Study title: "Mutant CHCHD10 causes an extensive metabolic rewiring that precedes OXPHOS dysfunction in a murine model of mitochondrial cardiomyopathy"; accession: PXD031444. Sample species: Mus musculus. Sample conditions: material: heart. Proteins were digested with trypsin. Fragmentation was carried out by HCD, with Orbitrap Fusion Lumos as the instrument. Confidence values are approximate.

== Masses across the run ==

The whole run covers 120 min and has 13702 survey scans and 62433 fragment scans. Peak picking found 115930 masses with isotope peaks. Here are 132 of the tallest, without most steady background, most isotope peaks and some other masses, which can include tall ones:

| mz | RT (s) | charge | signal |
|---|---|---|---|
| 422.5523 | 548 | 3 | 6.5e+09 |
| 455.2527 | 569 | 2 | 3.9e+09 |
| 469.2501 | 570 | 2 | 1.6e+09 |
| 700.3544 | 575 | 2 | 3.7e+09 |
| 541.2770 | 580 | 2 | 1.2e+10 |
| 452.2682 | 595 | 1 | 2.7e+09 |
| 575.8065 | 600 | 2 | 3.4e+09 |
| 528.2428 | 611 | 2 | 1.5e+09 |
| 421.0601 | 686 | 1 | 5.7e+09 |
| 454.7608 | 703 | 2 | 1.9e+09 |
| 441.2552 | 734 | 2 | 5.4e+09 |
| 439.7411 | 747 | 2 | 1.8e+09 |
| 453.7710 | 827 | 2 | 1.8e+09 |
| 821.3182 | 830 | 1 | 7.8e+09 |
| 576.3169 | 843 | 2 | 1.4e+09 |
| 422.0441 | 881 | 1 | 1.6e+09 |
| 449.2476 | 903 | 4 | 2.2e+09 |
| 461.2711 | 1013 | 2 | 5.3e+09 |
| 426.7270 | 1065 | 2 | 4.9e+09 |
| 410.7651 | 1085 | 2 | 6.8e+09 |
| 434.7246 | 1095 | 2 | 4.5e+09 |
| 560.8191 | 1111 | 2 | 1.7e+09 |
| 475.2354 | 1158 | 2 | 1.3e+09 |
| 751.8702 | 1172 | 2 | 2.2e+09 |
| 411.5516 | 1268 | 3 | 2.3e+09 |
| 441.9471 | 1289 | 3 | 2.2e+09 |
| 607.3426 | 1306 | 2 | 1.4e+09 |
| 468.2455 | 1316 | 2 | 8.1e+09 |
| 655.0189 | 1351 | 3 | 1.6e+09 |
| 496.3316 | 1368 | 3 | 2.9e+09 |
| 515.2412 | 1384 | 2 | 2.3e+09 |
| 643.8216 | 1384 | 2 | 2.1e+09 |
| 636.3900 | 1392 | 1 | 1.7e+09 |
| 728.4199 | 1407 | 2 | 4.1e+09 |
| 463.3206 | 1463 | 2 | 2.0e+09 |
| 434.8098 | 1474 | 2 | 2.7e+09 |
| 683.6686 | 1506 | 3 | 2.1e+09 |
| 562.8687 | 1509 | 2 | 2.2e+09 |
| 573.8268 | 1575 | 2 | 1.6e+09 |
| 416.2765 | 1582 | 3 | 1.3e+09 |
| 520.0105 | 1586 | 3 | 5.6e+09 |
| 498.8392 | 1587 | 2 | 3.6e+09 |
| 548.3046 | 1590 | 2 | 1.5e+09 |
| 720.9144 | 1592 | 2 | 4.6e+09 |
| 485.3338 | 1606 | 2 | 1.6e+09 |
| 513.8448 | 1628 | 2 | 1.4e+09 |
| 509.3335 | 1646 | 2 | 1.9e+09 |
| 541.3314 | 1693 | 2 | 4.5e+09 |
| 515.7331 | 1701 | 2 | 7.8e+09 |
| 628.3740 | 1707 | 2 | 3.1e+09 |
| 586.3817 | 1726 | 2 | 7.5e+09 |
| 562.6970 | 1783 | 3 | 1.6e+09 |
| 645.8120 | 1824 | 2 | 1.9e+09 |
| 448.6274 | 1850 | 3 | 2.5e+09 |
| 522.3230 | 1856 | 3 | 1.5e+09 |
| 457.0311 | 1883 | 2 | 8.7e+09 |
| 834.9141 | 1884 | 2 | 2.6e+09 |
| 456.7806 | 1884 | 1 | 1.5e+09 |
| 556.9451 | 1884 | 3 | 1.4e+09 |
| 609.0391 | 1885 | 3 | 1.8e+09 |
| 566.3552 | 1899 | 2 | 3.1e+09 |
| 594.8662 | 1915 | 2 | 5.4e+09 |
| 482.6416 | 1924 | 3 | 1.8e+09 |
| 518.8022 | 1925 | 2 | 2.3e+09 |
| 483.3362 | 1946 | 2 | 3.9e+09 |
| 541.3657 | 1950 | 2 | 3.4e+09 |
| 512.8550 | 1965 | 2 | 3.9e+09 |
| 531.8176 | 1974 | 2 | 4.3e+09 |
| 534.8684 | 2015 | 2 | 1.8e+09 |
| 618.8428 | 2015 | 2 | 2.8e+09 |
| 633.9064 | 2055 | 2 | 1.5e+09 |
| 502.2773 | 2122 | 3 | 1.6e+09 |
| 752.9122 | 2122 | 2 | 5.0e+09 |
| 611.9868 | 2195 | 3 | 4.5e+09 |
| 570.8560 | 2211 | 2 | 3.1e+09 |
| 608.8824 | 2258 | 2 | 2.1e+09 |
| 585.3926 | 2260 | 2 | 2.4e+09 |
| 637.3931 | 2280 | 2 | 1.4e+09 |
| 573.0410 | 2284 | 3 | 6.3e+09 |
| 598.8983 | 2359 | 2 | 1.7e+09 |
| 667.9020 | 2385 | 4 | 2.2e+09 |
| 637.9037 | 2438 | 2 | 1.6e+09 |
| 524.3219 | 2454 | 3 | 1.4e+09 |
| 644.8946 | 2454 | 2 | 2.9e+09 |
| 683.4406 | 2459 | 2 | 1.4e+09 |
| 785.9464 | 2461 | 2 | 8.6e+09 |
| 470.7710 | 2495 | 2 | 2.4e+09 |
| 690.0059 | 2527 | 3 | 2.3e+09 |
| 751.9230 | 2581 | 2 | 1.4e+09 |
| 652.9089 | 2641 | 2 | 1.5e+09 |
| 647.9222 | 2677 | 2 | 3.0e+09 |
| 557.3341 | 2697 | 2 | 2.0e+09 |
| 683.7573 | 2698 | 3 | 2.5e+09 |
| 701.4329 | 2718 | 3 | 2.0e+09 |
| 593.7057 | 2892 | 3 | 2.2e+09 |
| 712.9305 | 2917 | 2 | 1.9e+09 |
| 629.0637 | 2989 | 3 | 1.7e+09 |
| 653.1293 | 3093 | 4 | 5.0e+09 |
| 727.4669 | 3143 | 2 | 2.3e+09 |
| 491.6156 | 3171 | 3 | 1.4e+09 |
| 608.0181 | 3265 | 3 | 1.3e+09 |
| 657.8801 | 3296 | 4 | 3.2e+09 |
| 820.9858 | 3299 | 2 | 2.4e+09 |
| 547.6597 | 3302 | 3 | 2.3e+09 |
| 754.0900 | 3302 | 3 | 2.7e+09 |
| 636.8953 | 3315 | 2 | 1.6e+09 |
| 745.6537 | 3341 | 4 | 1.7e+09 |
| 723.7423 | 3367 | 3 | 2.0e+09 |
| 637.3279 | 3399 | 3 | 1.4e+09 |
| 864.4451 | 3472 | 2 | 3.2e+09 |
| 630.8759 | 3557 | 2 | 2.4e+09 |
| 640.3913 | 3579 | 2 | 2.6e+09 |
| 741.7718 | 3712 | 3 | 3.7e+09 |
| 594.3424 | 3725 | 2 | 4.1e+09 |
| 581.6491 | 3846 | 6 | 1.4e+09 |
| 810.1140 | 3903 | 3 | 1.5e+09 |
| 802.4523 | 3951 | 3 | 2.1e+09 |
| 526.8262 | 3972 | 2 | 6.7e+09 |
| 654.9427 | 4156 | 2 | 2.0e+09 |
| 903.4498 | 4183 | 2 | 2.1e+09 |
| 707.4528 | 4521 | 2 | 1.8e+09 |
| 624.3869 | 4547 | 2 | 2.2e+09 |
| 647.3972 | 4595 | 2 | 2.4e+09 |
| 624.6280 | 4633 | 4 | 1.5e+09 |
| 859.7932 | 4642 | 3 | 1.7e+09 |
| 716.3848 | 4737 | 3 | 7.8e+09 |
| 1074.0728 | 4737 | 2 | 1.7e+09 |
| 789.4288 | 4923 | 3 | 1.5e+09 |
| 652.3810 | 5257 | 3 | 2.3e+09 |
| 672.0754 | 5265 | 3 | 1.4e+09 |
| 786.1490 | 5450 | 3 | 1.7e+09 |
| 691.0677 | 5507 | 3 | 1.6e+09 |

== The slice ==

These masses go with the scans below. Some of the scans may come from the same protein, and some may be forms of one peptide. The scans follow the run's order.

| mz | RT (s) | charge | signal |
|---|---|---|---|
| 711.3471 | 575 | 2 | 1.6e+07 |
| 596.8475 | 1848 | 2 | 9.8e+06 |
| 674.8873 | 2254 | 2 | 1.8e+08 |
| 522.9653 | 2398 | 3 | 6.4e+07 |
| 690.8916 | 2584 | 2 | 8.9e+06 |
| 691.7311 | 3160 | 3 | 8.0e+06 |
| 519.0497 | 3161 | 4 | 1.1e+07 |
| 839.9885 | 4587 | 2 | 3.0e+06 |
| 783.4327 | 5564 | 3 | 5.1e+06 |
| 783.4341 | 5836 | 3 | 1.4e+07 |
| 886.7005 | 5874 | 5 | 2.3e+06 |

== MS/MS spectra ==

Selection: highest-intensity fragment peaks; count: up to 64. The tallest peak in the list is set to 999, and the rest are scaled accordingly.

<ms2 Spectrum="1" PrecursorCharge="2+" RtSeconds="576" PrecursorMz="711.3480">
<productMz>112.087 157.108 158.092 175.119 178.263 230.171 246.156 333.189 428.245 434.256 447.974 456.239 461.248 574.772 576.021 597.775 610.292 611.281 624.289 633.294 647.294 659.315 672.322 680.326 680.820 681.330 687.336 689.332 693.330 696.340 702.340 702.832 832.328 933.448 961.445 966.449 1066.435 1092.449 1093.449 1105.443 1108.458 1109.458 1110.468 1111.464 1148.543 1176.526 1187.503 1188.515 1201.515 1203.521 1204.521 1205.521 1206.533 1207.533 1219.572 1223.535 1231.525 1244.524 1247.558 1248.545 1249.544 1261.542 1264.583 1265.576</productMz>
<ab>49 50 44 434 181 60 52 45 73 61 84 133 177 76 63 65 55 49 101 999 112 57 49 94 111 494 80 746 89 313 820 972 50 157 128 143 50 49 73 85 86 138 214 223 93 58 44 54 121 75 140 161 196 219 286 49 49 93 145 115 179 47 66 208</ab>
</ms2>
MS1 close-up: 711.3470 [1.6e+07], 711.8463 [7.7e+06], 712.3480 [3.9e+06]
Peptide candidates: {"[+304.2071]-ESTTSEQSAR with a sodium ion in place of a proton (+21.982 Da) (unlocalised)": 0.90}
Source protein: ATP synthase F(1) complex subunit gamma, mitochondrial (Atp5f1c, Q91VR2)
Interpreted peaks: y1 175.119 | y2 246.156 | y3 333.189 | y4 461.248 | y9 966.449 | b1 456.239 | b6 961.445 | b8 1176.526 | b9 1247.558 | y1-H2O 157.108 | y1-NH3 158.092 | y6-H2O 659.315 | a1 428.245 | a6 933.448 | a8 1148.543 | a9 1219.572 | precursor-H2O++ 702.340 | precursor-NH3++ 702.832 | imm R-NH3 112.087

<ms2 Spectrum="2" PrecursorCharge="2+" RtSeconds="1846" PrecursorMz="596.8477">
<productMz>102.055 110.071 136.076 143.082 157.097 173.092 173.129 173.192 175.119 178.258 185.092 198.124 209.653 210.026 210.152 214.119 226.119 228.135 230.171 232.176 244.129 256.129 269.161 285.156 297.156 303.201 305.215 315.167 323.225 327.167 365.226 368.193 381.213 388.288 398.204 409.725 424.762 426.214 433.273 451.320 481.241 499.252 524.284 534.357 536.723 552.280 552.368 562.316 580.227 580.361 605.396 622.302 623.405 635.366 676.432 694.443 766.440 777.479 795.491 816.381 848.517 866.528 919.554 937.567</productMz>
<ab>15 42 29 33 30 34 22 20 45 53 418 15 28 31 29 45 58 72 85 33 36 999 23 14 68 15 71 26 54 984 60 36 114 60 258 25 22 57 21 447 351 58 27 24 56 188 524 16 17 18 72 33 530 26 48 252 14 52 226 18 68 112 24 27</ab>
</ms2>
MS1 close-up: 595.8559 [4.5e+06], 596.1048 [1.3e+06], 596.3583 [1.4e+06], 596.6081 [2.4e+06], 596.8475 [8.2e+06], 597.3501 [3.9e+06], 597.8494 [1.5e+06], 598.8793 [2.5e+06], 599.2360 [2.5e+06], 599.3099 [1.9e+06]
Peptide candidates: {"[+42.0106]-AAAAATAATK[+304.2071]": 0.99}
Source protein: Very-long-chain (3R)-3-hydroxyacyl-CoA dehydratase 2 (Hacd2, Q9D3B1)
Interpreted peaks: y1 451.320 | y2 552.368 | y3 623.405 | y4 694.443 | y5 795.491 | y6 866.528 | y7 937.567 | b2 185.092 | b3 256.129 | b4 327.167 | b5 398.204 | b6 499.252 | y2-H2O 534.357 | y3-H2O 605.396 | y4-H2O 676.432 | y5-H2O 777.479 | y6-H2O 848.517 | y6-H2O++ 424.762 | y7-H2O 919.554 | b6-H2O 481.241 | b7-H2O 552.280 | a2 157.097 | a3 228.135 | int AA 143.082 | int AT 173.092 | int AAA 214.119 | int AAT-H2O 226.119 | int AAT 244.129 | int AAAA 285.156 | int AAAT 315.167 | whole tag 305.215

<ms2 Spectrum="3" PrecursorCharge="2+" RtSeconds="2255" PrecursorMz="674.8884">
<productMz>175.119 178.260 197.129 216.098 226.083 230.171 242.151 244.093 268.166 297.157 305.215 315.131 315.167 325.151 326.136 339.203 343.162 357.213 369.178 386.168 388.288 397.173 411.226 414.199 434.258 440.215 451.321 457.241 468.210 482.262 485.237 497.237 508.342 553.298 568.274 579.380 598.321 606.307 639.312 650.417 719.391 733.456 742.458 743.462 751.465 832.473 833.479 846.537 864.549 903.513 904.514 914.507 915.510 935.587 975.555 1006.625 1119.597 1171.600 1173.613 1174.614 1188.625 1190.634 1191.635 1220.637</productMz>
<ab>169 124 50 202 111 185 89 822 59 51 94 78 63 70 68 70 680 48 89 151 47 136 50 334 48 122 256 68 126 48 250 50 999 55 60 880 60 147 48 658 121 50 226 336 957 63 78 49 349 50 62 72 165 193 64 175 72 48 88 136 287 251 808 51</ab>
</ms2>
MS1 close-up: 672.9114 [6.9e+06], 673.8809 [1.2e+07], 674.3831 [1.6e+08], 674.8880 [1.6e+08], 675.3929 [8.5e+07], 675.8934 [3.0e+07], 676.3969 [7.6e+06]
Peptide candidates: {"NEVAALTAAGK[+304.2071]": 0.90}
Source protein: ATP synthase F(1) complex subunit gamma, mitochondrial (Atp5f1c, Q91VR2)
Interpreted peaks: y1 451.321 | y2 508.342 | y3 579.380 | y4 650.417 | y5 751.465 | y6 864.549 | y7 935.587 | y8 1006.625 | b2 244.093 | b3 343.162 | b4 414.199 | b5 485.237 | b6 598.321 | y5-H2O 733.456 | y6-H2O 846.537 | b2-H2O 226.083 | b3-H2O 325.151 | b3-NH3 326.136 | b4-NH3 397.173 | b5-NH3 468.210 | a2 216.098 | a3 315.167 | a5 457.241 | int VAA 242.151 | int AALT 357.213 | whole tag 305.215

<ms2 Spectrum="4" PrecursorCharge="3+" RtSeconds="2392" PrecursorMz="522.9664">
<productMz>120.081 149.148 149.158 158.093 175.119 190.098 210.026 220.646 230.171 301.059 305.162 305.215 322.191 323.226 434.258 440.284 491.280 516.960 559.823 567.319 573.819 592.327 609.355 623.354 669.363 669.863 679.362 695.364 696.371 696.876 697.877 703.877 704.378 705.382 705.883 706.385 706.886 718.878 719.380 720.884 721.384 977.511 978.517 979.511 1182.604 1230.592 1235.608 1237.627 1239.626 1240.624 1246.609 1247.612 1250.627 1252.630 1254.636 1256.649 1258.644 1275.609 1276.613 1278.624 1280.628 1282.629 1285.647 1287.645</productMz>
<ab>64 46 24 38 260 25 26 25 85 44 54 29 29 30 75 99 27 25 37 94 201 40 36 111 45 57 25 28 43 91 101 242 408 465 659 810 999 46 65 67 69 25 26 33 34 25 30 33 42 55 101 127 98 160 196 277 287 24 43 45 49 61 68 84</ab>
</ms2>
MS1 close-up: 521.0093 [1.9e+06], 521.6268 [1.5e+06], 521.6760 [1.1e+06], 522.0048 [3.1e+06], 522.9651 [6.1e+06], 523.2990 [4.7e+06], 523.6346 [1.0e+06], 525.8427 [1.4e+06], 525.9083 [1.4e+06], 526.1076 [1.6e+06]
Peptide candidates: no peptide assigned

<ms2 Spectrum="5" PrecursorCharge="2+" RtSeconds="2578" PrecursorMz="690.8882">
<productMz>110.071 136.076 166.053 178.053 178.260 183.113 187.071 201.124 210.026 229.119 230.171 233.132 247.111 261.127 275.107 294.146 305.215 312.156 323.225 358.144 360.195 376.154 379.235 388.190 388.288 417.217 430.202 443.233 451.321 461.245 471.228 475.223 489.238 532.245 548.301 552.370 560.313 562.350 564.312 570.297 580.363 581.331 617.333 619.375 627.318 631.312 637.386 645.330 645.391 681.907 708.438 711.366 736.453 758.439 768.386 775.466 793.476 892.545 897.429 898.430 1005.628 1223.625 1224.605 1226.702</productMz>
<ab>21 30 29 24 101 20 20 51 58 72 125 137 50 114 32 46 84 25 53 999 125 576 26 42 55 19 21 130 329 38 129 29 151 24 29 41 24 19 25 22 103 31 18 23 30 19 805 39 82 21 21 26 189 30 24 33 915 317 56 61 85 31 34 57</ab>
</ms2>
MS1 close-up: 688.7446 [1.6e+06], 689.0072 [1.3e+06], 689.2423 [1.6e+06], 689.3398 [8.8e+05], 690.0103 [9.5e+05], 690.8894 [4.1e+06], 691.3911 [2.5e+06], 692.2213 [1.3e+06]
Peptide candidates: {"EVM[+15.9949]IVGVGEK[+304.2071]": 0.99}
Source protein: ATP synthase F(1) complex subunit gamma, mitochondrial (Atp5f1c, Q91VR2)
Interpreted peaks: y1 451.321 | y2 580.363 | y3 637.386 | y4 736.453 | y5 793.476 | y6 892.545 | y7 1005.628 | b2 229.119 | b3 376.154 | b4 489.238 | b6 645.330 | y2-H2O 562.350 | y3-H2O 619.375 | y5-H2O 775.466 | b3-CH4SO 312.156 | b3-H2O 358.144 | b4-H2O 471.228 | b5-H2O 570.297 | b6-CH4SO 581.331 | b6-H2O 627.318 | a2 201.124 | a4 461.245 | a6 617.333 | int GE 187.071 | int M[+15.9949]I-CO 233.132 | int VM[+15.9949] 247.111 | int M[+15.9949]I 261.127 | int VM[+15.9949]I 360.195 | int M[+15.9949]IVG 417.217 | whole tag 305.215

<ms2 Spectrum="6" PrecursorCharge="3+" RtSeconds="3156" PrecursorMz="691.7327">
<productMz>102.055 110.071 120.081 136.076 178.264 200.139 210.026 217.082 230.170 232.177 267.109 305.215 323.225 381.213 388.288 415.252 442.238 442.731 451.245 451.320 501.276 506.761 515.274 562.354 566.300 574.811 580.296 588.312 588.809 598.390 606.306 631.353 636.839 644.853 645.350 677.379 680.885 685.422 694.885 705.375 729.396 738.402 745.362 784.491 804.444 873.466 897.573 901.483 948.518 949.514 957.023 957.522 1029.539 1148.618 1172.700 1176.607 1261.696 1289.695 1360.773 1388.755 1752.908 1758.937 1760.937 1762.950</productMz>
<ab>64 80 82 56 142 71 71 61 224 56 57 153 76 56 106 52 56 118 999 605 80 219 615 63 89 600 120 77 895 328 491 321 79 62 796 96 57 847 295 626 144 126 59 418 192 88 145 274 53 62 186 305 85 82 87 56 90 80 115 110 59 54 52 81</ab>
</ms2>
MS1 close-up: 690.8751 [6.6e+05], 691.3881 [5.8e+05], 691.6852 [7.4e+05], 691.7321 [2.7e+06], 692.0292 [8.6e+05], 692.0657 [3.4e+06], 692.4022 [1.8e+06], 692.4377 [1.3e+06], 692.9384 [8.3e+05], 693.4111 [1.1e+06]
Peptide candidates: {"[+304.2071]-RTHSDQFLVSFK[+304.2071]": 0.99}
Source protein: ATP synthase F(1) complex subunit gamma, mitochondrial (Atp5f1c, Q91VR2)
Interpreted peaks: y1 451.320 | y2 598.390 | y3 685.422 | y4 784.491 | y5 897.573 | y7 1172.700 | b5 901.483 | b5++ 451.245 | b6 1029.539 | b6++ 515.274 | b7 1176.607 | b7++ 588.809 | b8 1289.695 | b8++ 645.350 | b9 1388.755 | b9++ 694.885 | b10++ 738.402 | b5-H2O++ 442.238 | b5-NH3++ 442.731 | b6-NH3++ 506.761 | b7-NH3++ 580.296 | b8-NH3++ 636.839 | b10-H2O++ 729.396 | a7 1148.618 | a8 1261.696 | a9 1360.773 | imm H 110.071 | imm F 120.081 | whole tag 305.215

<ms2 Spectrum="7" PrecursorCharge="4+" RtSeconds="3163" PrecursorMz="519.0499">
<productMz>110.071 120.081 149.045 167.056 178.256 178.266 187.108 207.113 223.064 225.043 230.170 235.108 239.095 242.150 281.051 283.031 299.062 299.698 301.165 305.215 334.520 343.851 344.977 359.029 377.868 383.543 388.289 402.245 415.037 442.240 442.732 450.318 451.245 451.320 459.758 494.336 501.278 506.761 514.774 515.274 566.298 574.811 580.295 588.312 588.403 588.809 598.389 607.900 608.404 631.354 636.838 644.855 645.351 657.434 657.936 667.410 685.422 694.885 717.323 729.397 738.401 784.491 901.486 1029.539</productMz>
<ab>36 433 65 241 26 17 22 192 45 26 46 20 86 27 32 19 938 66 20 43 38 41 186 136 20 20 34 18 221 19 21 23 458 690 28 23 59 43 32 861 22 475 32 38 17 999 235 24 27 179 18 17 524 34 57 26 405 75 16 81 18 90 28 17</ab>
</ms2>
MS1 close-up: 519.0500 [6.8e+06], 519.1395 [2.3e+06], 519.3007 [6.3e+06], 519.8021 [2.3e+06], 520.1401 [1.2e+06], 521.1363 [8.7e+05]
The same neutral mass as scan 6, in a different charge state and at about the same time. Recurring here: scan 6's b7++, b8++, b9++, b10++, y1, y2, y3 and y4.
Peptide candidates: {"[+304.2071]-RTHSDQFLVSFK[+304.2071]": 0.99}
Source protein: ATP synthase F(1) complex subunit gamma, mitochondrial (Atp5f1c, Q91VR2)
Interpreted peaks: y1 451.320 | y2 598.389 | y2++ 299.698 | y3 685.422 | y4 784.491 | b5 901.486 | b5++ 451.245 | b5+++ 301.165 | b6 1029.539 | b6++ 515.274 | b6+++ 343.851 | b7++ 588.809 | b8++ 645.351 | b9++ 694.885 | b10++ 738.401 | y3-H2O 667.410 | b5-H2O++ 442.240 | b5-NH3++ 442.732 | b6-NH3++ 506.761 | b7-NH3++ 580.295 | b8-NH3++ 636.838 | b10-H2O++ 729.397 | int VS 187.108 | int SF-CO 207.113 | int SF 235.108 | imm H 110.071 | imm F 120.081 | whole tag 305.215

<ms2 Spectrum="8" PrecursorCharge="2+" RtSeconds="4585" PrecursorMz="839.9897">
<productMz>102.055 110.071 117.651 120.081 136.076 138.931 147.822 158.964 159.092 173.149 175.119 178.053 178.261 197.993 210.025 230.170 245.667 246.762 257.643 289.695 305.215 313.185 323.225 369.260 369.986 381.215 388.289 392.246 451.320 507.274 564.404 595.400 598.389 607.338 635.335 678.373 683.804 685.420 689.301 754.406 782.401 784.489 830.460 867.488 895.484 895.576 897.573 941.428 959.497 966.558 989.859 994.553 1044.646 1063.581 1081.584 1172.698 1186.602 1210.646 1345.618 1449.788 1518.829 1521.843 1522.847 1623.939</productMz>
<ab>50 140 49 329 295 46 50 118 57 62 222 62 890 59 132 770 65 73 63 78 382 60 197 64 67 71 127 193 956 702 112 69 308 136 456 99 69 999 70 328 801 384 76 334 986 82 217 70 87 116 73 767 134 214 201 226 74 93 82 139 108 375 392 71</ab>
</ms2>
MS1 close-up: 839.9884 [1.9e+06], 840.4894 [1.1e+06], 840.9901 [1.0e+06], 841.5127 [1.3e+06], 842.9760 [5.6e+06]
Relative to scan 7, the neutral mass is about 394.21 Da lighter. Recurring here: that scan's y1, y2, y3 and y4. Moved by the same mass: that scan's b5 to 507.274 (b2 here), b6 to 635.335 (b3 here).
Peptide candidates: {"[+304.2071]-SDQFLVSFK[+304.2071]": 0.99}
Source protein: ATP synthase F(1) complex subunit gamma, mitochondrial (Atp5f1c, Q91VR2)
Interpreted peaks: y1 451.320 | y2 598.389 | y3 685.420 | y4 784.489 | y5 897.573 | y6 1044.646 | y7 1172.698 | b1 392.246 | b2 507.274 | b3 635.335 | b4 782.401 | b5 895.484 | b6 994.553 | b7 1081.584 | b7-H2O 1063.581 | b8-H2O 1210.646 | a3 607.338 | a4 754.406 | a5 867.488 | a6 966.558 | imm F 120.081 | whole tag 305.215

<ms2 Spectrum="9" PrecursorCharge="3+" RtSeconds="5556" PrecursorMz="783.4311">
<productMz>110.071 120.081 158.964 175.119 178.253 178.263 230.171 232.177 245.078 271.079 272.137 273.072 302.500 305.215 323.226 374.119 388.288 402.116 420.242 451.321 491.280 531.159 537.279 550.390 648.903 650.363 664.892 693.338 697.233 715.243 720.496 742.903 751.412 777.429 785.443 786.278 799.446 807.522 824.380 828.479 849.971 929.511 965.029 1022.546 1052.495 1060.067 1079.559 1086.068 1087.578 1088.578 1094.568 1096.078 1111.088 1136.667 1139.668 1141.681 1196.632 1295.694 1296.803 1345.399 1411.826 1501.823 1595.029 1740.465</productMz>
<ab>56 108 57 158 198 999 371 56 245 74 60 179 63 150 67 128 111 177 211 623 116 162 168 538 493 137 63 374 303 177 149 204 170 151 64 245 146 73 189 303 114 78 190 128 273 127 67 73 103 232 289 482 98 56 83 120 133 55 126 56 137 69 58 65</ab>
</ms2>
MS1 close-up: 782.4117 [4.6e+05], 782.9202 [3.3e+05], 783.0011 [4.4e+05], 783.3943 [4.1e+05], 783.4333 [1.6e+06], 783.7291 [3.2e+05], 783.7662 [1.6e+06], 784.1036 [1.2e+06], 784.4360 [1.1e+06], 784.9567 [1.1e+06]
Peptide candidates: {"[+304.2071]-N[+0.9840]ASDMIDK[+304.2071]LTLTFNR": 0.99}
Source protein: ATP synthase F(1) complex subunit gamma, mitochondrial (Atp5f1c, Q91VR2)
Interpreted peaks: y1 175.119 | y4 537.279 | y5 650.363 | y6 751.412 | y8 1296.803 | y8++ 648.903 | y9 1411.826 | y11++ 828.479 | y13++ 929.511 | y14++ 965.029 | b1 420.242 | b2 491.280 | b4 693.338 | b5 824.380 | b7 1052.495 | b8++ 742.903 | b9++ 799.446 | b10++ 849.971 | b14++ 1087.578 | y2-NH3 272.137 | precursor-H2O+++ 777.429 | imm F 120.081 | whole tag 305.215

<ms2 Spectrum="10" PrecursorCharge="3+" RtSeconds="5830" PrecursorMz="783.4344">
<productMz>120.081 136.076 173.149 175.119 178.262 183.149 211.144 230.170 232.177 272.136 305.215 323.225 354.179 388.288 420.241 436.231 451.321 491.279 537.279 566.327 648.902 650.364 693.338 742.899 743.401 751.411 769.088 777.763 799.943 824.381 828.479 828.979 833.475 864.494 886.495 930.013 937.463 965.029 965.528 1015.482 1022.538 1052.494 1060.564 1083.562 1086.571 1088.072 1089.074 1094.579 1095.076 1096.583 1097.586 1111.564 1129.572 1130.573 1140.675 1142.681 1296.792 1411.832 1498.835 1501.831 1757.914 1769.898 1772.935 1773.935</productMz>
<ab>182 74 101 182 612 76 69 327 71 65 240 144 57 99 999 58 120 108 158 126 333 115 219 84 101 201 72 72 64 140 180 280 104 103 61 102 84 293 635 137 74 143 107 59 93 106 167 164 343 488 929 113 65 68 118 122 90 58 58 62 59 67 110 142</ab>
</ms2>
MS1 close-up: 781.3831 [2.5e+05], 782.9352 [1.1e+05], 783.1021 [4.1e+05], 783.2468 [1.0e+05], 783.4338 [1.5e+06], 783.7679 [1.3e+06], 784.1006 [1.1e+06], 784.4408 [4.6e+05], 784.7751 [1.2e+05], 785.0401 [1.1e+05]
The same precursor as scan 9, but 5 min later. Recurring here: that scan's y4, y5, y6, y8, y8++, y9, y11++ and y14++.
Peptide candidates: {"[+304.2071]-N[+0.9840]ASDMIDK[+304.2071]LTLTFNR": 0.99}
Source protein: ATP synthase F(1) complex subunit gamma, mitochondrial (Atp5f1c, Q91VR2)
Interpreted peaks: y1 175.119 | y3 436.231 | y4 537.279 | y5 650.364 | y6 751.411 | y7 864.494 | y8 1296.792 | y8++ 648.902 | y9 1411.832 | y11++ 828.479 | y14++ 965.029 | b1 420.241 | b2 491.279 | b4 693.338 | b5 824.381 | b6 937.463 | b7 1052.494 | b8++ 742.899 | y2-NH3 272.136 | precursor-NH3+++ 777.763 | imm F 120.081 | whole tag 305.215 | b8++ iso1 743.401 | y11++ iso1 828.979 | y14++ iso1 965.528

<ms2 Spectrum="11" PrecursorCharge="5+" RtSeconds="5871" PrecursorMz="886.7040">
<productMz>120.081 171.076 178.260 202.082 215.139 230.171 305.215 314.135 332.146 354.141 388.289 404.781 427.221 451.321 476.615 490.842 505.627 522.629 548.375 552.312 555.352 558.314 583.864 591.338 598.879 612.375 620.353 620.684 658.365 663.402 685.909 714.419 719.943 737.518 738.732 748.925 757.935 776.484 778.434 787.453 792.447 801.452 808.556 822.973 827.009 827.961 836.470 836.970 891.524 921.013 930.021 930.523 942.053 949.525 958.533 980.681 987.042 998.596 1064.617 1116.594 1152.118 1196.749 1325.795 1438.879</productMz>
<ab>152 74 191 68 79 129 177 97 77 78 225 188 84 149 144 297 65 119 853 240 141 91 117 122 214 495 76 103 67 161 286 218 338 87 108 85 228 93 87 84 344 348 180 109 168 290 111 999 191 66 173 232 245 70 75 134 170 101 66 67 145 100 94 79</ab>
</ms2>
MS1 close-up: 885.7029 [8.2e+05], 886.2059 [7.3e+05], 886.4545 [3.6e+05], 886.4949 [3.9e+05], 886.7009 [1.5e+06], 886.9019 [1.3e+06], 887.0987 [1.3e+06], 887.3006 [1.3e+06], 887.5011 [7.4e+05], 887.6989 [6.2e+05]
Peptide candidates: {"[+304.2071]-K[+304.2071]APGFGGFGSSAVSGGSTAAMITETIIETDK[+304.2071]PK[+304.2071]": 0.90}
Source protein: Coatomer subunit delta (Arcn1, Q5XJY5)
Interpreted peaks: y1 451.321 | y2 548.375 | y3 980.681 | y3++ 490.842 | y5 1196.749 | y5++ 598.879 | y6 1325.795 | y6++ 663.402 | y7 1438.879 | y7++ 719.943 | y8++ 776.484 | y9++ 827.009 | y10++ 891.524 | y11++ 942.053 | y12++ 998.596 | b1 737.518 | b2 808.556 | b2++ 404.781 | b5++ 555.352 | b6++ 583.864 | b7++ 612.375 | b8++ 685.909 | b9++ 714.419 | b10++ 757.935 | b11++ 801.452 | b12++ 836.970 | b14++ 930.021 | b15++ 958.533 | b16++ 987.042 | b19++ 1116.594 | b20++ 1152.118 | b10-H2O++ 748.925 | b11-H2O++ 792.447 | b12-H2O++ 827.961 | b14-H2O++ 921.013 | b15-H2O++ 949.525 | int SGG 202.082 | int IT 215.139 | int TET-H2O 314.135 | int TET 332.146 | imm F 120.081 | whole tag 305.215 | b14++ iso1 930.523

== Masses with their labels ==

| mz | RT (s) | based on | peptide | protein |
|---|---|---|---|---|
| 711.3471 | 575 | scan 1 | [+304.2071]-ESTTSEQSAR and a sodium ion in place of a proton (+21.982 Da), position not fixed by the fragments | Atp5f1c |
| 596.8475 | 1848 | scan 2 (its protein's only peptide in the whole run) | [+42.0106]-AAAAATAATK[+304.2071] | Hacd2 (rests on one peptide) |
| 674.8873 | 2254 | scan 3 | NEVAALTAAGK[+304.2071] | Atp5f1c |
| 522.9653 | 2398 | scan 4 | unlabelled | - |
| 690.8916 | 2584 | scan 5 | EVM[+15.9949]IVGVGEK[+304.2071] | Atp5f1c |
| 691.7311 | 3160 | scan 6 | [+304.2071]-RTHSDQFLVSFK[+304.2071] | Atp5f1c |
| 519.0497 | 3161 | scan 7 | [+304.2071]-RTHSDQFLVSFK[+304.2071] | Atp5f1c |
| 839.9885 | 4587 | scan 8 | [+304.2071]-SDQFLVSFK[+304.2071] | Atp5f1c |
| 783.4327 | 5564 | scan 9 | [+304.2071]-N[+0.9840]ASDMIDK[+304.2071]LTLTFNR | Atp5f1c |
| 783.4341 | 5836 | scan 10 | [+304.2071]-N[+0.9840]ASDMIDK[+304.2071]LTLTFNR | Atp5f1c |
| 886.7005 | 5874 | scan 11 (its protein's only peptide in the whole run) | [+304.2071]-K[+304.2071]APGFGGFGSSAVSGGSTAAMITETIIETDK[+304.2071]PK[+304.2071] | Arcn1 (rests on one peptide) |

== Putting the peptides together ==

- Scans 1, 3, 5, 6, 7, 8, 9 and 10: 6 peptides of ATP synthase F(1) complex subunit gamma, mitochondrial (Atp5f1c, Q91VR2). These scans cover residues 116-136, 143-154, 244-253 and 263-277 of its 298 residues.